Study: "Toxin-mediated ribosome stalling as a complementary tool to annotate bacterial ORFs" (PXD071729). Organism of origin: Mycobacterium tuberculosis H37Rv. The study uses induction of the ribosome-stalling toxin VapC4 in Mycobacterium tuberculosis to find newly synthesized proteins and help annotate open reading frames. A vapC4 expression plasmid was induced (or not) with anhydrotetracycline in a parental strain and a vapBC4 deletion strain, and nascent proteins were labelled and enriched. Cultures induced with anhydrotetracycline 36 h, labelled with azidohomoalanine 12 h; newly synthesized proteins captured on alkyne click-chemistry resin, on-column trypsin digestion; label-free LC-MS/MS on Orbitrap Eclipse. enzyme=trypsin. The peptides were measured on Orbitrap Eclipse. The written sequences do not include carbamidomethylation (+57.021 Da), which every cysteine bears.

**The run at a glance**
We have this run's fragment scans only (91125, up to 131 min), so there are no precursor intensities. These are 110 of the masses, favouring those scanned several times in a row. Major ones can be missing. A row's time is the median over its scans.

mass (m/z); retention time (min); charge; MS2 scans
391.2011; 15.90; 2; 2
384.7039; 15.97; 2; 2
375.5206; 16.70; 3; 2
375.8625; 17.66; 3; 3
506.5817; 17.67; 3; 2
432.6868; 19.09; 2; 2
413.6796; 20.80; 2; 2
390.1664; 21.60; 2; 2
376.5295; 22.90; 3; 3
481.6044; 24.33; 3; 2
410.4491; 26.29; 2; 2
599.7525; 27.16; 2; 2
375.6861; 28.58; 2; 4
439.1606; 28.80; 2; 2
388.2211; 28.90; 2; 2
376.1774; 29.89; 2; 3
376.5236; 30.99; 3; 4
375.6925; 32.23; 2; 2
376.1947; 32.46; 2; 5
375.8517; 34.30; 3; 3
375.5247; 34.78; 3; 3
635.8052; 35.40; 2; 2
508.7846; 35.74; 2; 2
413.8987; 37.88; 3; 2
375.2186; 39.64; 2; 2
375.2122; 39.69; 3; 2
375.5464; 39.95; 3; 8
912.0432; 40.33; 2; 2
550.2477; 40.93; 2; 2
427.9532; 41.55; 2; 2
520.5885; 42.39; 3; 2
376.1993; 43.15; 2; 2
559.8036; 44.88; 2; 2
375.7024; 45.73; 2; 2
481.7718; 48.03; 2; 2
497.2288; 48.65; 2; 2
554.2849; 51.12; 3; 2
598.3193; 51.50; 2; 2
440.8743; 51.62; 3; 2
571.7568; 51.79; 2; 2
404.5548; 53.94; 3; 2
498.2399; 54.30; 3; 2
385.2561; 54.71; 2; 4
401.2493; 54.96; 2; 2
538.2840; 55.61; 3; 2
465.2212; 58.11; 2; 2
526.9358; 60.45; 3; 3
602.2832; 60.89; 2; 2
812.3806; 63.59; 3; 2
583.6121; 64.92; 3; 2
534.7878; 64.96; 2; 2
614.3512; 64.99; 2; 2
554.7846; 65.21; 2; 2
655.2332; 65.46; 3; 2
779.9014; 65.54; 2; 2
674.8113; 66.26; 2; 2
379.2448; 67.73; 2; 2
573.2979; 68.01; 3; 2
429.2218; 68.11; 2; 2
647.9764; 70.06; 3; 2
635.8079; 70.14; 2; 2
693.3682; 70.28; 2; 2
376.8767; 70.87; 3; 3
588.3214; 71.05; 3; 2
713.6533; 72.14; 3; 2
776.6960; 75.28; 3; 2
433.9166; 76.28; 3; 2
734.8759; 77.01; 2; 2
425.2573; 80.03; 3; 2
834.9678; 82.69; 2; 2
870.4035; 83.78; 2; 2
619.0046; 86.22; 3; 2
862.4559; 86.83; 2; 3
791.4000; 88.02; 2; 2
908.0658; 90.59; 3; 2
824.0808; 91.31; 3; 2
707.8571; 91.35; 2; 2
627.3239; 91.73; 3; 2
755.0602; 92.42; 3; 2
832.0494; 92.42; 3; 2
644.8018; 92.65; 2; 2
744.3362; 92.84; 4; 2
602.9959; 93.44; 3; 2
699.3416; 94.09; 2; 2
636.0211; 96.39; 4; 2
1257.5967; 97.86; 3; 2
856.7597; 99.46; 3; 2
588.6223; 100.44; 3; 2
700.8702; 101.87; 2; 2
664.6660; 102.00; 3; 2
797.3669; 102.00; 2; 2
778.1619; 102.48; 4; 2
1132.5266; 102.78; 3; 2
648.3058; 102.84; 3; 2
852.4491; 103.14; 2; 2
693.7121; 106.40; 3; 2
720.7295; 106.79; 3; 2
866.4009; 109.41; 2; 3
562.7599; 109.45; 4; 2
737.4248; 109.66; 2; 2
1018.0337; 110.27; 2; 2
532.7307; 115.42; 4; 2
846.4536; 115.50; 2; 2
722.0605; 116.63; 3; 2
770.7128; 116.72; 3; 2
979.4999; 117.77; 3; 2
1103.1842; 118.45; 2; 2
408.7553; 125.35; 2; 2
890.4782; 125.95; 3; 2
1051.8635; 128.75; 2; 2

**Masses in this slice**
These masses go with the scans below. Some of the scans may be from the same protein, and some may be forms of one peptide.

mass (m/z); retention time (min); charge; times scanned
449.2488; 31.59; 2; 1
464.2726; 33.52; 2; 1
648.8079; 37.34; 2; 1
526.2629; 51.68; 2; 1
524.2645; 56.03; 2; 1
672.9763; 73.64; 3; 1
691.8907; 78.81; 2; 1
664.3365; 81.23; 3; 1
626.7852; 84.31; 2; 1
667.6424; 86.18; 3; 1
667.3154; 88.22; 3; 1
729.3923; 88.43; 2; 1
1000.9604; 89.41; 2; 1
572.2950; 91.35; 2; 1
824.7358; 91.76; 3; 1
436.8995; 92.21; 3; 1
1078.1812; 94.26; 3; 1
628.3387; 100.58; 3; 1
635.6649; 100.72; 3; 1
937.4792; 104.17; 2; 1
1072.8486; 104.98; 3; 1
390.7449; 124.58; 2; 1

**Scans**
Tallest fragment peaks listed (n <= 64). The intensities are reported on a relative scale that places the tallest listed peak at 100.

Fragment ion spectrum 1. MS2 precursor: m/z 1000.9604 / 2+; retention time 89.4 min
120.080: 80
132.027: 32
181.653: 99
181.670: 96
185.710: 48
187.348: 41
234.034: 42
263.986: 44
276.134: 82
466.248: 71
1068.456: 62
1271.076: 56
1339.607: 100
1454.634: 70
Peaks accounted for: y4 = 466.248 | y9 = 1068.456 | y12 = 1339.607 | y13 = 1454.634 | b2 = 276.134 | imm. F = 120.080
Suggested sequence: FQSALDGTLNQMNN[Deamidated]GSFR [80%]
Source protein: ESX-1 secretion-associated protein EspL (espL, P9WJB9), if the peptide is right

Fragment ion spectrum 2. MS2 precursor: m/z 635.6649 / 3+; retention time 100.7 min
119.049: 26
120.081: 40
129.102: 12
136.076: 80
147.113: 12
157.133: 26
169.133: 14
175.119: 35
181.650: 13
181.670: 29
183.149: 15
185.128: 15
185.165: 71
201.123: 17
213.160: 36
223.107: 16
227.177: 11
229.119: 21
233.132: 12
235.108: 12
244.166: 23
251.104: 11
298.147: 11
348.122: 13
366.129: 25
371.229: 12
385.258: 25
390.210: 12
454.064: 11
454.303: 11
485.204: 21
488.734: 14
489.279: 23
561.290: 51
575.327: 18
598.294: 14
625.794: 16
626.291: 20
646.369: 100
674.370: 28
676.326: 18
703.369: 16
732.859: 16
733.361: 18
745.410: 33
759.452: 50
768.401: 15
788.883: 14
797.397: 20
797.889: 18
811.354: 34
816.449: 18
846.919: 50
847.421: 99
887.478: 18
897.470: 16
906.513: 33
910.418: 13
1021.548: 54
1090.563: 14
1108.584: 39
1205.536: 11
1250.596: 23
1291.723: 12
Peaks accounted for: y1 = 147.113 | y5 = 561.290 | y6 = 674.370 | y7 = 745.410 | y8 = 816.449 | y9 = 887.478 | y12 = 1250.596 | y12^2+ = 625.794 | y13^2+ = 676.326 | y14^2+ = 732.859 | y15^2+ = 797.397 | y16^2+ = 846.919 | b2 = 213.160 | y1-H2O = 129.102 | y3-H2O = 371.229 | y15-NH3^2+ = 788.883 | a2 = 185.165 | y12^2+ M+1 = 626.291 | y14^2+ M+1 = 733.361 | y16^2+ M+1 = 847.421
Suggested sequence: LVVELTPDEAAALGDELK and a sodium ion in place of a proton (+21.982 Da), position not fixed by the fragments [90%]
Source protein: Conserved protein (Rv1211, O05312)

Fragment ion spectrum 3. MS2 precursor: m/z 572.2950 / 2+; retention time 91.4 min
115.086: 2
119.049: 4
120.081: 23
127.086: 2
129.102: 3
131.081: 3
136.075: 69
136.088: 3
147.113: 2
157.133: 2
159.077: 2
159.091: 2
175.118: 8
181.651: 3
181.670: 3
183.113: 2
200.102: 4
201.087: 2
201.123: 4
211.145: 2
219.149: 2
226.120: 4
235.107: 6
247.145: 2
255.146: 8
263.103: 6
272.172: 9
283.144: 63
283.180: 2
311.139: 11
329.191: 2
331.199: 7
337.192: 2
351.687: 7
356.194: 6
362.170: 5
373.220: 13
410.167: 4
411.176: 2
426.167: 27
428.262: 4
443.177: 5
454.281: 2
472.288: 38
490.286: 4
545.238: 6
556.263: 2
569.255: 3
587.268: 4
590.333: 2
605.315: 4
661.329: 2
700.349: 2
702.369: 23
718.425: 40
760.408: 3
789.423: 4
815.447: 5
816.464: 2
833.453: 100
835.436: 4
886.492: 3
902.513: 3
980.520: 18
Peaks accounted for: y1 = 175.118 | y2 = 272.172 | y3 = 373.220 | y4 = 472.288 | y6 = 718.425 | y7 = 833.453 | y8 = 980.520 | b2 = 311.139 | b3 = 426.167 | y2-NH3 = 255.146 | y3-NH3 = 356.194 | y4-H2O = 454.281 | y7-H2O = 815.447 | a2 = 283.144 | internal-VT-H2O = 183.113 | internal-VT = 201.123 | internal-FV-CO = 219.149 | internal-FD-CO = 235.107 | internal-FV = 247.145 | internal-FD = 263.103 | internal-DFV = 362.170 | imm. F = 120.081 | imm. Y = 136.075
Suggested sequence: YFDFVVTPR [99%]
Source protein: Multidomain regulatory protein Rv1364c (Rv1364c, P9WLZ7) (or a close relative)

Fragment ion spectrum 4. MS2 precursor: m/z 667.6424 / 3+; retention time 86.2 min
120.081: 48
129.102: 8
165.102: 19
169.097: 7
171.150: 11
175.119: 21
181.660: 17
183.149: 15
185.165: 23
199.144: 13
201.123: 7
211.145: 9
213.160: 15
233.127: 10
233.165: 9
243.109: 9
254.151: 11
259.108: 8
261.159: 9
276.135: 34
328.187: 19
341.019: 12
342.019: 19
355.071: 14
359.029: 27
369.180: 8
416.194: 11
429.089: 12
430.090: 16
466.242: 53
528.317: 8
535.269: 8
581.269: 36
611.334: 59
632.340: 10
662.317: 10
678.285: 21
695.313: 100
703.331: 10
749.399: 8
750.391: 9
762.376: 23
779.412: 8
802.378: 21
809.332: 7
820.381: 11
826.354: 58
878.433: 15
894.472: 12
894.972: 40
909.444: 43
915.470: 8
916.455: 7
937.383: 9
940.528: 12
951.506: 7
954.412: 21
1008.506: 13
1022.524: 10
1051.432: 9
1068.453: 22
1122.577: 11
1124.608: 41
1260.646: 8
Peaks accounted for: y1 = 175.119 | y4 = 466.242 | y5 = 581.269 | y6 = 695.313 | y7 = 826.354 | y8 = 954.412 | y9 = 1068.453 | b2 = 276.135 | b6 = 662.317 | b8 = 820.381 | y6-NH3 = 678.285 | y7-NH3 = 809.332 | y8-NH3 = 937.383 | y9-NH3 = 1051.432 | b2-NH3 = 259.108 | b4-H2O = 416.194 | b8-H2O = 802.378 | internal-NQ = 243.109 | imm. F = 120.081
Suggested sequence: FQSALDGTLNQMNN[Deamidated]GSFR [99%]
Source protein: ESX-1 secretion-associated protein EspL (espL, P9WJB9)

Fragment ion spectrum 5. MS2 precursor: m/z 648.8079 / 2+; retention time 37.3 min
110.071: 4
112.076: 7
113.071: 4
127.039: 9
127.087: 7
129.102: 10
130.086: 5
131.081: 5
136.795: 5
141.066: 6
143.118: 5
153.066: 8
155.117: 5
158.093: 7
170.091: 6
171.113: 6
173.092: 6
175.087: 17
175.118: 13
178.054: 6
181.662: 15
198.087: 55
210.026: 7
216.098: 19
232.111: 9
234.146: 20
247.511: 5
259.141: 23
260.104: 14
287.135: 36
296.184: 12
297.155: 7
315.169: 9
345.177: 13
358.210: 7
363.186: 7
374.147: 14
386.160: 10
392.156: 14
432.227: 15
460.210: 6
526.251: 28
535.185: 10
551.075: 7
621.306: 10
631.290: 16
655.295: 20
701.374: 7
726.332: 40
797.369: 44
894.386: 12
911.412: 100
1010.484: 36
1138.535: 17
Peaks accounted for: y2 = 234.146 | y3 = 363.186 | y4 = 526.251 | y5 = 655.295 | y6 = 726.332 | y7 = 797.369 | y8 = 911.412 | y9 = 1010.484 | y11 = 1138.535 | b3 = 216.098 | b4 = 287.135 | y1-H2O = 129.102 | y1-NH3 = 130.086 | y3-H2O = 345.177 | y8-NH3 = 894.386 | b2-H2O = 141.066 | b3-H2O = 198.087 | a2 = 131.081 | a4 = 259.141 | internal-AV-CO = 143.118 | internal-AV = 171.113 | internal-SGAV = 315.169
Suggested sequence: ASGAVNAAEYESK [99%]
Source protein: Probable membrane protein (Rv0686, I6XVZ6)

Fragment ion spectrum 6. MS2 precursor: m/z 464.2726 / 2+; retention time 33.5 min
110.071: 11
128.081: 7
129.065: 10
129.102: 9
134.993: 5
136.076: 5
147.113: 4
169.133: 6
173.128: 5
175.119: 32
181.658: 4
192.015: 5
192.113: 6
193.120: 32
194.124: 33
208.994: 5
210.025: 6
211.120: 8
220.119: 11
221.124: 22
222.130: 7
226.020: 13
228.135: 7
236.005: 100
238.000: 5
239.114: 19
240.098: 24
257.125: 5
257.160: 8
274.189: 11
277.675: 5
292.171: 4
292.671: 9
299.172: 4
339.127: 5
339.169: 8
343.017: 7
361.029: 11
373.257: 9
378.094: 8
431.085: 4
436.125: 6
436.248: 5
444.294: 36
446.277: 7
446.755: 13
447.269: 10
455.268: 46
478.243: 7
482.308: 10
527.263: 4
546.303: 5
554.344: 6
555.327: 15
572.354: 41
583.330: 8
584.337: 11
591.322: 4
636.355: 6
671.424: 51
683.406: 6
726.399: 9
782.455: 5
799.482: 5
Peaks accounted for: y1 = 175.119 | y2 = 274.189 | y3 = 373.257 | y4 = 444.294 | y5 = 572.354 | y6 = 671.424 | y7 = 799.482 | b2 = 257.125 | y2-NH3 = 257.160 | y5-NH3 = 555.327 | y7-NH3 = 782.455 | b2-H2O = 239.114 | b2-NH3 = 240.098 | b3-NH3 = 339.169 | p-H2O^2+ = 455.268 | internal-VQA = 299.172
Suggested sequence: QQVQAVVR [99%]
Source protein: Probable membrane protein (Rv0686, I6XVZ6)

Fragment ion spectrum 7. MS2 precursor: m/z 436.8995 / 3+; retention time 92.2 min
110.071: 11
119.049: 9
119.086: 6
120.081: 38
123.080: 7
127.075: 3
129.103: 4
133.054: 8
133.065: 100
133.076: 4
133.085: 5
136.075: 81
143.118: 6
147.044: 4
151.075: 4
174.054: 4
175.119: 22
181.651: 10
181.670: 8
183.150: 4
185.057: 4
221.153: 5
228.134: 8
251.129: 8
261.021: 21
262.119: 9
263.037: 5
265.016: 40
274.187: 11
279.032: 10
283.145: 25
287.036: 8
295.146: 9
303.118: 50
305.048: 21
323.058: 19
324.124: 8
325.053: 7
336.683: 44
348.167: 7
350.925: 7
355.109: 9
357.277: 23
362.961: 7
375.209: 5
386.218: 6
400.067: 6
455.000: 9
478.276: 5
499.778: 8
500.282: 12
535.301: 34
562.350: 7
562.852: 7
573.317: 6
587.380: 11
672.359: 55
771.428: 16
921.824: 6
Peaks accounted for: y1 = 175.119 | y3 = 478.276 | y4 = 535.301 | y5 = 672.359 | y5^2+ = 336.683 | y6 = 771.428 | y6^2+ = 386.218 | y9^2+ = 499.778 | y10^2+ = 573.317 | y2-NH3 = 348.167 | a2 = 283.145 | internal-GGL = 228.134 | internal-FGG = 262.119 | imm. H = 110.071 | imm. F = 120.081 | imm. Y = 136.075
Suggested sequence: YFGGLVHGLW[Trp->Kynurenin]R [90%]
Source protein: Possible beta-1,3-glucanase (Rv0315, O07242)

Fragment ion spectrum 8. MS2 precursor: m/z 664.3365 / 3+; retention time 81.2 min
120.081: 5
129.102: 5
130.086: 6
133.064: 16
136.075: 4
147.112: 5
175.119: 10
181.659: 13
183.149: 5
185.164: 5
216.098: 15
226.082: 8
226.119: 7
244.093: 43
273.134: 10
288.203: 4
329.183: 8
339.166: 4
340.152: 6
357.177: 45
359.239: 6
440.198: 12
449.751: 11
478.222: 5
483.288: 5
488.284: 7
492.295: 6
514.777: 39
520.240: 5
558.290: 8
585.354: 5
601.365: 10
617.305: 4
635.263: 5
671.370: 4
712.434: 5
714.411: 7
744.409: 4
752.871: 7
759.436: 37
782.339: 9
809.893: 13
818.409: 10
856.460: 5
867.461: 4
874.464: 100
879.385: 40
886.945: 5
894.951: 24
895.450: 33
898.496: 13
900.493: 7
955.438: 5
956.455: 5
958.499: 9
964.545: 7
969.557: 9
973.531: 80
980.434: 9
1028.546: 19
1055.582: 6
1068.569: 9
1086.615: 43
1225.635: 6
Peaks accounted for: y1 = 175.119 | y4 = 520.240 | y5 = 635.263 | y6 = 782.339 | y7 = 879.385 | y7^2+ = 440.198 | y8 = 980.434 | y14^2+ = 752.871 | b7 = 744.409 | b9 = 898.496 | b9^2+ = 449.751 | imm. F = 120.081
Suggested sequence: VHLHISGPGITPFDTEDR [90%]
Source protein: Probable membrane protein (Rv0686, I6XVZ6)

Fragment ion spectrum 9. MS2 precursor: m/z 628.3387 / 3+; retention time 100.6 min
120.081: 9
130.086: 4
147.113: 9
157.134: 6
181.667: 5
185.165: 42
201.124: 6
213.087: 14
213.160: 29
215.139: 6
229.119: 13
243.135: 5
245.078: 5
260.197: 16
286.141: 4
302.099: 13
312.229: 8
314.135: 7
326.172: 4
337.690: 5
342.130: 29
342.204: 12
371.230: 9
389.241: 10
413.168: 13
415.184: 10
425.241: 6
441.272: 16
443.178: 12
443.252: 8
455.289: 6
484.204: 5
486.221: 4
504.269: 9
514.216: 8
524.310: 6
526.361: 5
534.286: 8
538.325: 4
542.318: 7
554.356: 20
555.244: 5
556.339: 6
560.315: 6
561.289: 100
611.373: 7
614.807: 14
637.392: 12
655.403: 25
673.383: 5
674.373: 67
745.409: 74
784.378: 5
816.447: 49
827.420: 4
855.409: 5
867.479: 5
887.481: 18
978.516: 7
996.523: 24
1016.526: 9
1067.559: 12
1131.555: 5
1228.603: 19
Against scan 2, this peptide measures about 21.98 Da lighter. The peaks in common include that scan's b2, y1, y5, y6, y7, y8 and y9. Moved by the same mass, divided by the ion's charge: that scan's y12 to 1228.603, y12^2+ to 614.807.
Peaks accounted for: y1 = 147.113 | y2 = 260.197 | y3 = 389.241 | y4 = 504.269 | y5 = 561.289 | y6 = 674.373 | y6^2+ = 337.690 | y7 = 745.409 | y8 = 816.447 | y9 = 887.481 | y10 = 1016.526 | y11 = 1131.555 | y12 = 1228.603 | y12^2+ = 614.807 | b2 = 213.160 | b3 = 312.229 | b4 = 441.272 | b5 = 554.356 | b6 = 655.403 | b8 = 867.479 | b9 = 996.523 | b10 = 1067.559 | y1-NH3 = 130.086 | y3-H2O = 371.230 | y16-NH3^2+ = 827.420 | b6-H2O = 637.392 | b9-H2O = 978.516 | a2 = 185.165 | a5 = 526.361 | internal-VE-CO = 201.124 | internal-PD = 213.087 | internal-LT = 215.139 | internal-VE = 229.119 | internal-EL = 243.135 | internal-DE = 245.078 | internal-LGD = 286.141 | internal-GDE = 302.099 | internal-TPD = 314.135 | internal-PDE = 342.130 | internal-VEL = 342.204 | internal-PDEA = 413.168 | internal-LGDE = 415.184 | internal-TPDE = 443.178 | internal-VELT = 443.252 | internal-PDEAA = 484.204 | internal-PDEAAA = 555.244
Suggested sequence: LVVELTPDEAAALGDELK [99%]
Source protein: Conserved protein (Rv1211, O05312)

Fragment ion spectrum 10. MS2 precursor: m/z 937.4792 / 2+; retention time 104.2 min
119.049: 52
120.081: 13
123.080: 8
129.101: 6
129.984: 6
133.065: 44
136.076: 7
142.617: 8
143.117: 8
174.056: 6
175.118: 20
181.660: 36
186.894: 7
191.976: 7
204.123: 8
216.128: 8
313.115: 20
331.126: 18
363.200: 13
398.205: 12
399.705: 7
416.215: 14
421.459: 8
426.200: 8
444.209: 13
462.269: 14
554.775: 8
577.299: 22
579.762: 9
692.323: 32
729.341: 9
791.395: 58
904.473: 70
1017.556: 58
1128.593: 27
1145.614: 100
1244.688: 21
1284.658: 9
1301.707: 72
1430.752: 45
Peaks accounted for: y1 = 175.118 | y3 = 363.200 | y4 = 462.269 | y5 = 577.299 | y6 = 692.323 | y7 = 791.395 | y8 = 904.473 | y9 = 1017.556 | y10 = 1145.614 | y11 = 1244.688 | y12 = 1301.707 | y13 = 1430.752 | b4 = 331.126 | b5 = 444.209 | b8 = 729.341 | y10-NH3 = 1128.593 | b4-H2O = 313.115 | b5-H2O = 426.200 | a5 = 416.215
Suggested sequence: ADGSIEGVQLIVDDVTSR [99%]
Source protein: Multidomain regulatory protein Rv1364c (Rv1364c, P9WLZ7) (or a close relative)

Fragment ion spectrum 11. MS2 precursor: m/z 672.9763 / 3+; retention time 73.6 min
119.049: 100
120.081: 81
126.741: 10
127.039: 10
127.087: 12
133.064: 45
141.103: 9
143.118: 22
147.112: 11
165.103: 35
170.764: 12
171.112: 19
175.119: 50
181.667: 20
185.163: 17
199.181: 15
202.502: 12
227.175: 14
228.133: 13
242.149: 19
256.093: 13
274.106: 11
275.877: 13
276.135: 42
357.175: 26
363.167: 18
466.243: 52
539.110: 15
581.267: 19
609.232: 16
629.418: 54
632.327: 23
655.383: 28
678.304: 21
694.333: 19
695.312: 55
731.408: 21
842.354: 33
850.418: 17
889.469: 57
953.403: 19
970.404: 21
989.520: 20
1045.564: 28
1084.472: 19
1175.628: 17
Relative to scan 4, the neutral mass is about 16.00 Da heavier. Recurring here: scan 4's b2, y1, y4, y5 and y6. Shifted by that mass: scan 4's y7 to 842.354, y8 to 970.404.
Peaks accounted for: y1 = 175.119 | y4 = 466.243 | y5 = 581.267 | y6 = 695.312 | y7 = 842.354 | y8 = 970.404 | y12^2+ = 678.304 | b2 = 276.135 | b3 = 363.167 | internal-DGT-H2O = 256.093 | internal-DGT = 274.106 | internal-ALDG = 357.175 | imm. F = 120.081
Suggested sequence: FQSALDGTLNQM[Oxidation]NN[Deamidated]GSFR [98%]
Source protein: ESX-1 secretion-associated protein EspL (espL, P9WJB9)

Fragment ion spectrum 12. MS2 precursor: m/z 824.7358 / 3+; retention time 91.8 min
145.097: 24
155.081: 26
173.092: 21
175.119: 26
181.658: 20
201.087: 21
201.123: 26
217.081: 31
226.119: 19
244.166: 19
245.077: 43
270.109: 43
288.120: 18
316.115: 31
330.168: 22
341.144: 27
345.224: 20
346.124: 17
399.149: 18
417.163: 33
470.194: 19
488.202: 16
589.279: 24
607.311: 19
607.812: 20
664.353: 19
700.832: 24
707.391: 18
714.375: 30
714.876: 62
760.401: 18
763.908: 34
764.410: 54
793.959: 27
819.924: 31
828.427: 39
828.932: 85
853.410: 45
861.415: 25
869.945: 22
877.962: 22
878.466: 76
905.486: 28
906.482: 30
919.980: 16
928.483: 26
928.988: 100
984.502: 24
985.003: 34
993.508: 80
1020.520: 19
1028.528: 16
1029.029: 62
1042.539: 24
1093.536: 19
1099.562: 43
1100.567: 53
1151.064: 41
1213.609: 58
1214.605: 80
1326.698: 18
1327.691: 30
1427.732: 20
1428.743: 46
Peaks accounted for: y1 = 175.119 | y3 = 345.224 | y7 = 905.486 | y8 = 1042.539 | y9 = 1099.562 | y10 = 1213.609 | y10^2+ = 607.311 | y11 = 1326.698 | y12 = 1427.732 | y12^2+ = 714.375 | y13^2+ = 763.908 | y14^2+ = 828.427 | y15^2+ = 877.962 | y16^2+ = 928.483 | y18^2+ = 1028.528 | b2 = 173.092 | b3 = 288.120 | b4 = 417.163 | b5 = 488.202 | y6-NH3 = 760.401 | y14-NH3^2+ = 819.924 | y16-NH3^2+ = 919.980 | y17-NH3^2+ = 984.502 | b2-H2O = 155.081 | b3-H2O = 270.109 | b4-H2O = 399.149 | b5-H2O = 470.194 | a2 = 145.097 | internal-DEA = 316.115 | internal-ETV = 330.168 | internal-TDE = 346.124 | y10^2+ M+1 = 607.812 | y13^2+ M+1 = 764.410 | y7 M+1 = 906.482 | y17-NH3^2+ M+1 = 985.003 | y9 M+1 = 1100.567 | y10 M+1 = 1214.605
Suggested sequence: ATDEAETVEVTINGHQW[Dioxidation]LTGLR [85%]
Source protein: ESX-1 secretion-associated protein EspL (espL, P9WJB9)

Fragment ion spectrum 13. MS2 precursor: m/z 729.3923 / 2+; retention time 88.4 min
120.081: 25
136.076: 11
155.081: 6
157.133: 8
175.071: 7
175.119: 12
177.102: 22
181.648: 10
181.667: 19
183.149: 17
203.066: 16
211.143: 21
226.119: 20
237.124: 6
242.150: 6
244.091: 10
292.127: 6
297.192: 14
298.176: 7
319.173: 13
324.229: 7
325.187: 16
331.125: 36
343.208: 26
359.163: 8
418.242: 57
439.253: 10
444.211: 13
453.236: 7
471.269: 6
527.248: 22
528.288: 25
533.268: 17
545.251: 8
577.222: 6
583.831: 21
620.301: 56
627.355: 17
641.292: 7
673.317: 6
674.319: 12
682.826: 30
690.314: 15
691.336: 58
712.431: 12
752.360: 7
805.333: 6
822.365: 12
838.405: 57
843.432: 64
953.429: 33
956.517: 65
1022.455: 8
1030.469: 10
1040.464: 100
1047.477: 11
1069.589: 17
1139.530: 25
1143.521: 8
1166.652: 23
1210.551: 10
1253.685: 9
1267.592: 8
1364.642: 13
Peaks accounted for: y1 = 175.119 | y3 = 343.208 | y4 = 471.269 | y5 = 528.288 | y6 = 627.355 | y8 = 843.432 | y9 = 956.517 | y10 = 1069.589 | y11 = 1166.652 | y11^2+ = 583.831 | y12 = 1253.685 | b3 = 292.127 | a2 = 177.102 | internal-SPL = 298.176 | internal-PLL = 324.229 | internal-PLLD = 439.253 | imm. F = 120.081
Suggested sequence: GFSPLLDTVGQPAR [99%]
Source protein: Multidomain regulatory protein Rv1364c (Rv1364c, P9WLZ7) (or a close relative)

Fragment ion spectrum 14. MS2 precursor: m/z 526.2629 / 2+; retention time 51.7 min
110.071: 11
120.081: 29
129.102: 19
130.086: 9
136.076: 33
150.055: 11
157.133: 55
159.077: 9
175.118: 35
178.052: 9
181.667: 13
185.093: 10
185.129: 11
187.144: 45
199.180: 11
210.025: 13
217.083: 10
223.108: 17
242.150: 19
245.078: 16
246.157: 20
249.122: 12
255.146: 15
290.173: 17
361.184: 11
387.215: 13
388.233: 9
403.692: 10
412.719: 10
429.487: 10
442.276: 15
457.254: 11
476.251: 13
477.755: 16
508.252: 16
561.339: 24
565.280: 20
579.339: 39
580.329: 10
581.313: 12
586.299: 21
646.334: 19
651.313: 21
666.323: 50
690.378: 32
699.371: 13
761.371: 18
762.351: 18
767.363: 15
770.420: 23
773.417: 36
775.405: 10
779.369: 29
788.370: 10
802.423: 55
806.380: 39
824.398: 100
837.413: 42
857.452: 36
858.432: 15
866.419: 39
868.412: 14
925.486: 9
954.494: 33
Peaks accounted for: y1 = 175.118 | y2 = 246.157 | y4 = 565.280 | y5 = 666.323 | y6 = 767.363 | y7 = 824.398 | b8 = 806.380 | y7-H2O^2+ = 403.692 | b8-H2O = 788.370
Suggested sequence: GGIGTTW[Trp->Kynurenin]EAR [75%]
Source protein: Possible beta-1,3-glucanase (Rv0315, O07242), if the peptide is right

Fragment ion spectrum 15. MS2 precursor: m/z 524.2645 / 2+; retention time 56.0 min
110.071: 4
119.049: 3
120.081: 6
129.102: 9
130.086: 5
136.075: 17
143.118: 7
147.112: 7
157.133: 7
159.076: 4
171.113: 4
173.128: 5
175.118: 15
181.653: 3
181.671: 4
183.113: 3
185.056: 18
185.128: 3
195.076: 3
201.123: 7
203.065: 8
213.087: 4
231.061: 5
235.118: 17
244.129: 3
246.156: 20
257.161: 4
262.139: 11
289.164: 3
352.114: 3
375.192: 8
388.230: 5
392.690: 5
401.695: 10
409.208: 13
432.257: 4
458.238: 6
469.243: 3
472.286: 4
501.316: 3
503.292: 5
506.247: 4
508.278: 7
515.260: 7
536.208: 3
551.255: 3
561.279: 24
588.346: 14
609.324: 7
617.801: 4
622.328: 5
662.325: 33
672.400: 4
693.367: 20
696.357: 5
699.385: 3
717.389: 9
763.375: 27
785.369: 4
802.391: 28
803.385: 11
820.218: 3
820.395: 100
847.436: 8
Peaks accounted for: y1 = 175.118 | y2 = 246.156 | y3 = 375.192 | y4 = 561.279 | y5 = 662.325 | y6 = 763.375 | y7 = 820.395 | y7-H2O = 802.391 | y7-H2O^2+ = 401.695 | y8-H2O^2+ = 458.238 | b6-H2O = 469.243 | p-H2O^2+ = 515.260 | internal-GI-CO = 143.118 | internal-GT = 159.076 | internal-GI = 171.113
Suggested sequence: GGIGTTWEAR [99%]
Source protein: Possible beta-1,3-glucanase (Rv0315, O07242)

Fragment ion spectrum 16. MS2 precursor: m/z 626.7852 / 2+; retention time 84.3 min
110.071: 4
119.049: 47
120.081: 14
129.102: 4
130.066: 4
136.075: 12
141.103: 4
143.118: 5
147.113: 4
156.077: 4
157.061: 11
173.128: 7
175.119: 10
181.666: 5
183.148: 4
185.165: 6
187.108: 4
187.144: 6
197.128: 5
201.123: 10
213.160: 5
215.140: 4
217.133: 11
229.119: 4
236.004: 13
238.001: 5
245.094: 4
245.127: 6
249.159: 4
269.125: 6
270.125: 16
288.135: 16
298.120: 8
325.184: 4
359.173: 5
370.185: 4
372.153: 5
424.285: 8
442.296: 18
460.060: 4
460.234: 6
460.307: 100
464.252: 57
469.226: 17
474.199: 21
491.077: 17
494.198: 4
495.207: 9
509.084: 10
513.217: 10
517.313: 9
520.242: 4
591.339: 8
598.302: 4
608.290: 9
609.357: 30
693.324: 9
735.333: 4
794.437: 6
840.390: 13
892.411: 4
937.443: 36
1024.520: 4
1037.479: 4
Peaks accounted for: y1 = 147.113 | y4 = 464.252 | y6 = 693.324 | y7 = 840.390 | y8 = 937.443 | y8^2+ = 469.226 | y1-H2O = 129.102 | b2-H2O = 298.120 | a2 = 288.135 | internal-PFN = 359.173 | internal-PFND = 474.199 | imm. F = 120.081 | imm. Y = 136.075
Suggested sequence: EWPFNDPGYK [99%]
Source protein: Possible beta-1,3-glucanase (Rv0315, O07242)

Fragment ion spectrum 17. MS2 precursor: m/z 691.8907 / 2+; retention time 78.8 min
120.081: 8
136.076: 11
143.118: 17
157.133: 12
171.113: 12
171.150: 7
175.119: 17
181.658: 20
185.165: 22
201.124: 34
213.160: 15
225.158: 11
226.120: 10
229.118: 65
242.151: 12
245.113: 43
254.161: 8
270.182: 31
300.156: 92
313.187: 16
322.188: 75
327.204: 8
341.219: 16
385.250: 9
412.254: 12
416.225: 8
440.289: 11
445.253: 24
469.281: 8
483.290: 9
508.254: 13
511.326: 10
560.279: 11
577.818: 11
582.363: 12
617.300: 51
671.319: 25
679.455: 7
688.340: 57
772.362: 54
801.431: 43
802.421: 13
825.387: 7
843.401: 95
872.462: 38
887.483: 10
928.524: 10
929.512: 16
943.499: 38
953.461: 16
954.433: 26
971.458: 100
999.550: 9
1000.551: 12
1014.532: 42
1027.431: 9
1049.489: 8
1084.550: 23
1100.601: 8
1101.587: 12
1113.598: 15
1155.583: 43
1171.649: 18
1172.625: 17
Peaks accounted for: y1 = 175.119 | y4 = 445.253 | y5 = 560.279 | y6 = 617.300 | y7 = 688.340 | y8 = 801.431 | y9 = 872.462 | y10 = 943.499 | y11 = 1014.532 | y12 = 1113.598 | b2 = 171.113 | b3 = 270.182 | b5 = 440.289 | b6 = 511.326 | b7 = 582.363 | y7-NH3 = 671.319 | a2 = 143.118 | internal-VAA = 242.151 | internal-VAAA = 313.187 | internal-AAAL = 327.204 | internal-VVAA = 341.219
Suggested sequence: GIVVAAALAGDGNVR [99%]
Source protein: Multidomain regulatory protein Rv1364c (Rv1364c, P9WLZ7)
Further peaks fit a co-eluting peptide: VEALQATYADFR, charge 2, m/z 692.35; its peaks: b2 = 229.118 | b3 = 300.156 | y2 = 322.188 | y4 = 508.254 | y6 = 772.362 | y7 = 843.401 | y8 = 971.458 | y9 = 1084.550 | y10 = 1155.583

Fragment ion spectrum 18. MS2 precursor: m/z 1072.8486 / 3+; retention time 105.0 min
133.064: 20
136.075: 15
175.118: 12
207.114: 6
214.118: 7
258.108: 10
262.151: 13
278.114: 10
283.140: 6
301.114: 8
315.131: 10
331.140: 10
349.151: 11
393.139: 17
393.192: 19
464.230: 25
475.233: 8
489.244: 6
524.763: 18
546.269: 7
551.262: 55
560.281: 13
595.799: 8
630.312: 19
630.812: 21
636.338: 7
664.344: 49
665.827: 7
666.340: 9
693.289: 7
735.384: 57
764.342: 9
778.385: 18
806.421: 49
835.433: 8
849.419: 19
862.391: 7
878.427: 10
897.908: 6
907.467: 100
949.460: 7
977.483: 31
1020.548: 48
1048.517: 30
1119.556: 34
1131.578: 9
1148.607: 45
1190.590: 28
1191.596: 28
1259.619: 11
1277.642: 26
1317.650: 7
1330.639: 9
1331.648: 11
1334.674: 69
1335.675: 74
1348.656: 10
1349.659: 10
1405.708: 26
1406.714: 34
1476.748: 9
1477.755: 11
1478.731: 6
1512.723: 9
Peaks accounted for: y1 = 175.118 | y2 = 262.151 | y3 = 393.192 | y4 = 464.230 | y5 = 551.262 | y7 = 735.384 | y8 = 806.421 | y9 = 907.467 | y10 = 1020.548 | y11 = 1148.607 | y13 = 1334.674 | y14 = 1405.708 | y15 = 1476.748 | b2 = 214.118 | b6 = 664.344 | b7 = 778.385 | b8 = 849.419 | b9 = 977.483 | b9^2+ = 489.244 | b10 = 1048.517 | b10^2+ = 524.763 | b11 = 1119.556 | b11^2+ = 560.281 | b12 = 1190.590 | b12^2+ = 595.799 | b14 = 1348.656 | y11-NH3 = 1131.578 | y13-NH3 = 1317.650 | b13-H2O = 1259.619 | b13-H2O^2+ = 630.312 | b14-H2O = 1330.639 | b14-NH3 = 1331.648 | b14-H2O^2+ = 665.827 | b17-NH3^2+ = 862.391 | b18-NH3^2+ = 897.908 | b31-H2O^2+ = 1512.723 | internal-EQ = 258.108 | internal-YN = 278.114 | internal-NDA = 301.114 | internal-NEA = 315.131 | internal-AYN = 349.151 | internal-YND = 393.139 | imm. Y = 136.075 | b13-H2O^2+ M+1 = 630.812 | b12 M+1 = 1191.596 | y13 M+1 = 1335.675 | b14 M+1 = 1349.659 | y14 M+1 = 1406.714 | y15 M+1 = 1477.755
Suggested sequence: VNEALHNAQAAASAYNDAAGEQLTAALSAMSR [99%]
Source protein: ESX-1 secretion-associated protein EspL (espL, P9WJB9)

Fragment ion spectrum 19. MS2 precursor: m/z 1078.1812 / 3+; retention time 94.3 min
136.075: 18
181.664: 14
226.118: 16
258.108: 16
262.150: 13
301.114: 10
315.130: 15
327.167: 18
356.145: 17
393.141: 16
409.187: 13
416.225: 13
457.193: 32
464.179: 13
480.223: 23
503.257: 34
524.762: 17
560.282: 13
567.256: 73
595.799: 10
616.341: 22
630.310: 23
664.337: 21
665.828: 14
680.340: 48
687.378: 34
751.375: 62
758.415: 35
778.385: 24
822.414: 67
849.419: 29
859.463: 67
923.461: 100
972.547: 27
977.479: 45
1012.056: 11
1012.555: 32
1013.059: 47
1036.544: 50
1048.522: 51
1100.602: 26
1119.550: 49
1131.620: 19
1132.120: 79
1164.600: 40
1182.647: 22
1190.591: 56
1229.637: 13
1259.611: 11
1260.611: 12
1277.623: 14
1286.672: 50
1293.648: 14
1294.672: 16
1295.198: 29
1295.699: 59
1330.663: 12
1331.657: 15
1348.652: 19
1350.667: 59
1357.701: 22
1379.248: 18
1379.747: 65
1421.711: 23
Compared with scan 18, the neutral mass is about 16.00 Da heavier. Shared peaks include that scan's b10, b10^2+, b11, b11^2+, b12, b12^2+, b14 and y2. Shifted by that mass: scan 18's y3 to 409.187, y4 to 480.223, y5 to 567.256, y7 to 751.375, y8 to 822.414.
Peaks accounted for: y2 = 262.150 | y3 = 409.187 | y4 = 480.223 | y5 = 567.256 | y6 = 680.340 | y7 = 751.375 | y8 = 822.414 | y9 = 923.461 | y10 = 1036.544 | y11 = 1164.600 | y12 = 1293.648 | y13 = 1350.667 | y14 = 1421.711 | b6 = 664.337 | b7 = 778.385 | b8 = 849.419 | b9 = 977.479 | b10 = 1048.522 | b10^2+ = 524.762 | b11 = 1119.550 | b11^2+ = 560.282 | b12 = 1190.591 | b12^2+ = 595.799 | b13 = 1277.623 | b14 = 1348.652 | y4-CH4SO = 416.225 | y5-CH4SO = 503.257 | y6-CH4SO = 616.341 | y7-CH4SO = 687.378 | y8-CH4SO = 758.415 | y9-CH4SO = 859.463 | y10-CH4SO = 972.547 | y11-CH4SO = 1100.602 | y13-CH4SO = 1286.672 | y14-CH4SO = 1357.701 | b13-H2O = 1259.611 | b13-H2O^2+ = 630.310 | b14-H2O^2+ = 665.828 | internal-EQ = 258.108 | internal-NDA = 301.114 | internal-NEA = 315.130 | internal-YND = 393.141 | internal-AYND = 464.179 | imm. Y = 136.075 | b13-H2O M+1 = 1260.611
Suggested sequence: VNEALHNAQAAASAYNDAAGEQLTAALSAM[Oxidation]SR [99%]
Source protein: ESX-1 secretion-associated protein EspL (espL, P9WJB9)

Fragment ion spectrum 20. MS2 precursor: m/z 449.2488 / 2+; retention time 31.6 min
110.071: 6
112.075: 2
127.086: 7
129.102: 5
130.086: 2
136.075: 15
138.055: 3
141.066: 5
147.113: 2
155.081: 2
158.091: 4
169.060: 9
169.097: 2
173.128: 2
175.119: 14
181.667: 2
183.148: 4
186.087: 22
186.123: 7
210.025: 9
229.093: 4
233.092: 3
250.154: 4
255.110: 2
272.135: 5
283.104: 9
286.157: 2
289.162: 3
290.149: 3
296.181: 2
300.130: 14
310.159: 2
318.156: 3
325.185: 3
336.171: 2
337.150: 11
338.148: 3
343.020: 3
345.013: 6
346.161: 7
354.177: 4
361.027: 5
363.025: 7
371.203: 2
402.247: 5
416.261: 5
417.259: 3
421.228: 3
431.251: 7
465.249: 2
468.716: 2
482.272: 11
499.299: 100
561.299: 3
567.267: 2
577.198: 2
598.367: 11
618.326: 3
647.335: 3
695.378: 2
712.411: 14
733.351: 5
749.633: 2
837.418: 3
Peaks accounted for: y1 = 175.119 | y2 = 289.162 | y3 = 402.247 | y4 = 499.299 | y4^2+ = 250.154 | y5 = 598.367 | y6 = 712.411 | b2 = 186.087 | b3 = 300.130 | y4-NH3 = 482.272 | y6-NH3 = 695.378 | b2-NH3 = 169.060 | b3-NH3 = 283.104 | a2 = 158.091 | a3 = 272.135 | internal-NN = 229.093 | internal-PLN = 325.185
Suggested sequence: ANNVPLNR [99%]
Source protein: Probable membrane protein (Rv0686, I6XVZ6)

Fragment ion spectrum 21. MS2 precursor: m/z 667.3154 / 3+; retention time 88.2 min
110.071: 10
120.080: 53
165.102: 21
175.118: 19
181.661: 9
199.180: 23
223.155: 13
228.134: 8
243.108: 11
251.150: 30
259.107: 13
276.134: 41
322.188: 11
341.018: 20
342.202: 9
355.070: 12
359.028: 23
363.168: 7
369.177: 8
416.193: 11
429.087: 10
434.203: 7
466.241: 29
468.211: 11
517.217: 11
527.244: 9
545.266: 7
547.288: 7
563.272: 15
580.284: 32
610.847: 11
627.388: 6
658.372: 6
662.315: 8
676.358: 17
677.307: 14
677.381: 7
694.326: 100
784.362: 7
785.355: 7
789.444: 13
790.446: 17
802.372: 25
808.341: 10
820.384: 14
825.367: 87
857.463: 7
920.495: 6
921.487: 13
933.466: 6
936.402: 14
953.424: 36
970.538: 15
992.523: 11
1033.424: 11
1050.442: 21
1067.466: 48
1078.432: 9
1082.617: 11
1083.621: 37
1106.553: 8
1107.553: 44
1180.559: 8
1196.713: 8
Relative to scan 4, this peptide measures about 0.98 Da lighter. The peaks in common include scan 4's b2, b6, b8, y1 and y4. Shifted by that mass: scan 4's y5 to 580.284, y6 to 694.326, y7 to 825.367, y8 to 953.424, y9 to 1067.466.
Peaks accounted for: y1 = 175.118 | y2 = 322.188 | y4 = 466.241 | y5 = 580.284 | y6 = 694.326 | y7 = 825.367 | y8 = 953.424 | y9 = 1067.466 | y10 = 1180.559 | b2 = 276.134 | b3 = 363.168 | b4 = 434.203 | b5 = 547.288 | b6 = 662.315 | b8 = 820.384 | b9 = 933.466 | y7-NH3 = 808.341 | y8-NH3 = 936.402 | y8-H2O^2+ = 468.211 | y9-NH3 = 1050.442 | b2-NH3 = 259.107 | b4-H2O = 416.193 | b8-H2O = 802.372 | internal-LN = 228.134 | internal-NQ = 243.108 | imm. F = 120.080
Suggested sequence: FQSALDGTLNQMNNGSFR [99%]
Source protein: ESX-1 secretion-associated protein EspL (espL, P9WJB9)
Further peaks fit a co-eluting peptide: IIDAMILTTGER, charge 2, m/z 666.86; its peaks: b3 = 342.202 | y6 = 676.358 | y7 = 789.444 | y10 = 1106.553

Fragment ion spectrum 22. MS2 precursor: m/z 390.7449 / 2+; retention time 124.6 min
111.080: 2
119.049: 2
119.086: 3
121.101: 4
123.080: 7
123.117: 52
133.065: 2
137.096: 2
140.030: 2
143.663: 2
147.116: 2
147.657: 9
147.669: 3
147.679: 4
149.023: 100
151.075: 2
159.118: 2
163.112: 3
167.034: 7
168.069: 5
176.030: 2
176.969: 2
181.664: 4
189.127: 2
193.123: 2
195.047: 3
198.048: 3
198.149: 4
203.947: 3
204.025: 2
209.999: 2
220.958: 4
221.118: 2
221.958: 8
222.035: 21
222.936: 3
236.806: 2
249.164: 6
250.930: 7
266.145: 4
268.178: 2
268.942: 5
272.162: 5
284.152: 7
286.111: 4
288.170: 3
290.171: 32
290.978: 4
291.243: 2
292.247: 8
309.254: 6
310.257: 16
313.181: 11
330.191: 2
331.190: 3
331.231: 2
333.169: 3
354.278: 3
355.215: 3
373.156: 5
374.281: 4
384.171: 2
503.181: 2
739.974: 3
Peaks accounted for: -
Suggested sequence: unknown

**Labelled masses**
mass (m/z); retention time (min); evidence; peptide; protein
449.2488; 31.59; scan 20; ANNVPLNR; Probable membrane protein (I6XVZ6)
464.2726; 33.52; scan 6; QQVQAVVR; Probable membrane protein (I6XVZ6)
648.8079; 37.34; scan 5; ASGAVNAAEYESK; Probable membrane protein (I6XVZ6)
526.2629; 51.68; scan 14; GGIGTTW[Trp->Kynurenin]EAR (uncertain); Possible beta-1,3-glucanase (O07242), if the peptide is right
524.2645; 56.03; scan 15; GGIGTTWEAR; Possible beta-1,3-glucanase (O07242)
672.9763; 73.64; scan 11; FQSALDGTLNQM[Oxidation]NN[Deamidated]GSFR; espL
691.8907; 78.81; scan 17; GIVVAAALAGDGNVR; Rv1364c
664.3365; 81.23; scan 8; VHLHISGPGITPFDTEDR; Probable membrane protein (I6XVZ6)
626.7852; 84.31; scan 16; EWPFNDPGYK; Possible beta-1,3-glucanase (O07242)
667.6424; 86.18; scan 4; FQSALDGTLNQMNN[Deamidated]GSFR; espL
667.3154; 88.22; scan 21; FQSALDGTLNQMNNGSFR; espL
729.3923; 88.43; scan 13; GFSPLLDTVGQPAR; Rv1364c (or a close relative)
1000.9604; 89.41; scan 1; FQSALDGTLNQMNN[Deamidated]GSFR (uncertain); espL, if the peptide is right
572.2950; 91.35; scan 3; YFDFVVTPR; Rv1364c (or a close relative)
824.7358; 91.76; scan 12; ATDEAETVEVTINGHQW[Dioxidation]LTGLR; espL
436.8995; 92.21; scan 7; YFGGLVHGLW[Trp->Kynurenin]R; Possible beta-1,3-glucanase (O07242)
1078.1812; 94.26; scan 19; VNEALHNAQAAASAYNDAAGEQLTAALSAM[Oxidation]SR; espL
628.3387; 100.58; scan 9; LVVELTPDEAAALGDELK; Conserved protein (O05312)
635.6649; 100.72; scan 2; LVVELTPDEAAALGDELK, carrying a sodium ion in place of a proton (+21.982 Da) at an undetermined site; Conserved protein (O05312)
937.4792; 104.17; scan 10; ADGSIEGVQLIVDDVTSR; Rv1364c (or a close relative)
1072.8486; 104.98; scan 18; VNEALHNAQAAASAYNDAAGEQLTAALSAMSR; espL
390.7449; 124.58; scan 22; unlabelled; -

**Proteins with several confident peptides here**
- Scans 3, 10, 13 and 17: 4 peptides of Multidomain regulatory protein Rv1364c (Rv1364c, P9WLZ7). These scans cover residues 47-60, 105-113, 116-133 and 461-475 of its 653 residues. 3 of the peptides could also come from a close relative.
- Scans 4, 11, 12, 18, 19 and 21: 3 peptides of ESX-1 secretion-associated protein EspL (espL, P9WJB9). These scans cover residues 20-59 and 77-108 of its 115 residues. Scan 1 may belong here too.
- Scans 5, 6, 8 and 20: 4 peptides of Probable membrane protein (Rv0686, I6XVZ6). These scans cover residues 100-117, 189-196, 208-215 and 245-257 of its 265 residues.
- Scans 7, 15 and 16: 3 peptides of Possible beta-1,3-glucanase (Rv0315, O07242). These scans cover residues 125-145 and 251-260 of its 294 residues. Scan 14 may belong here too.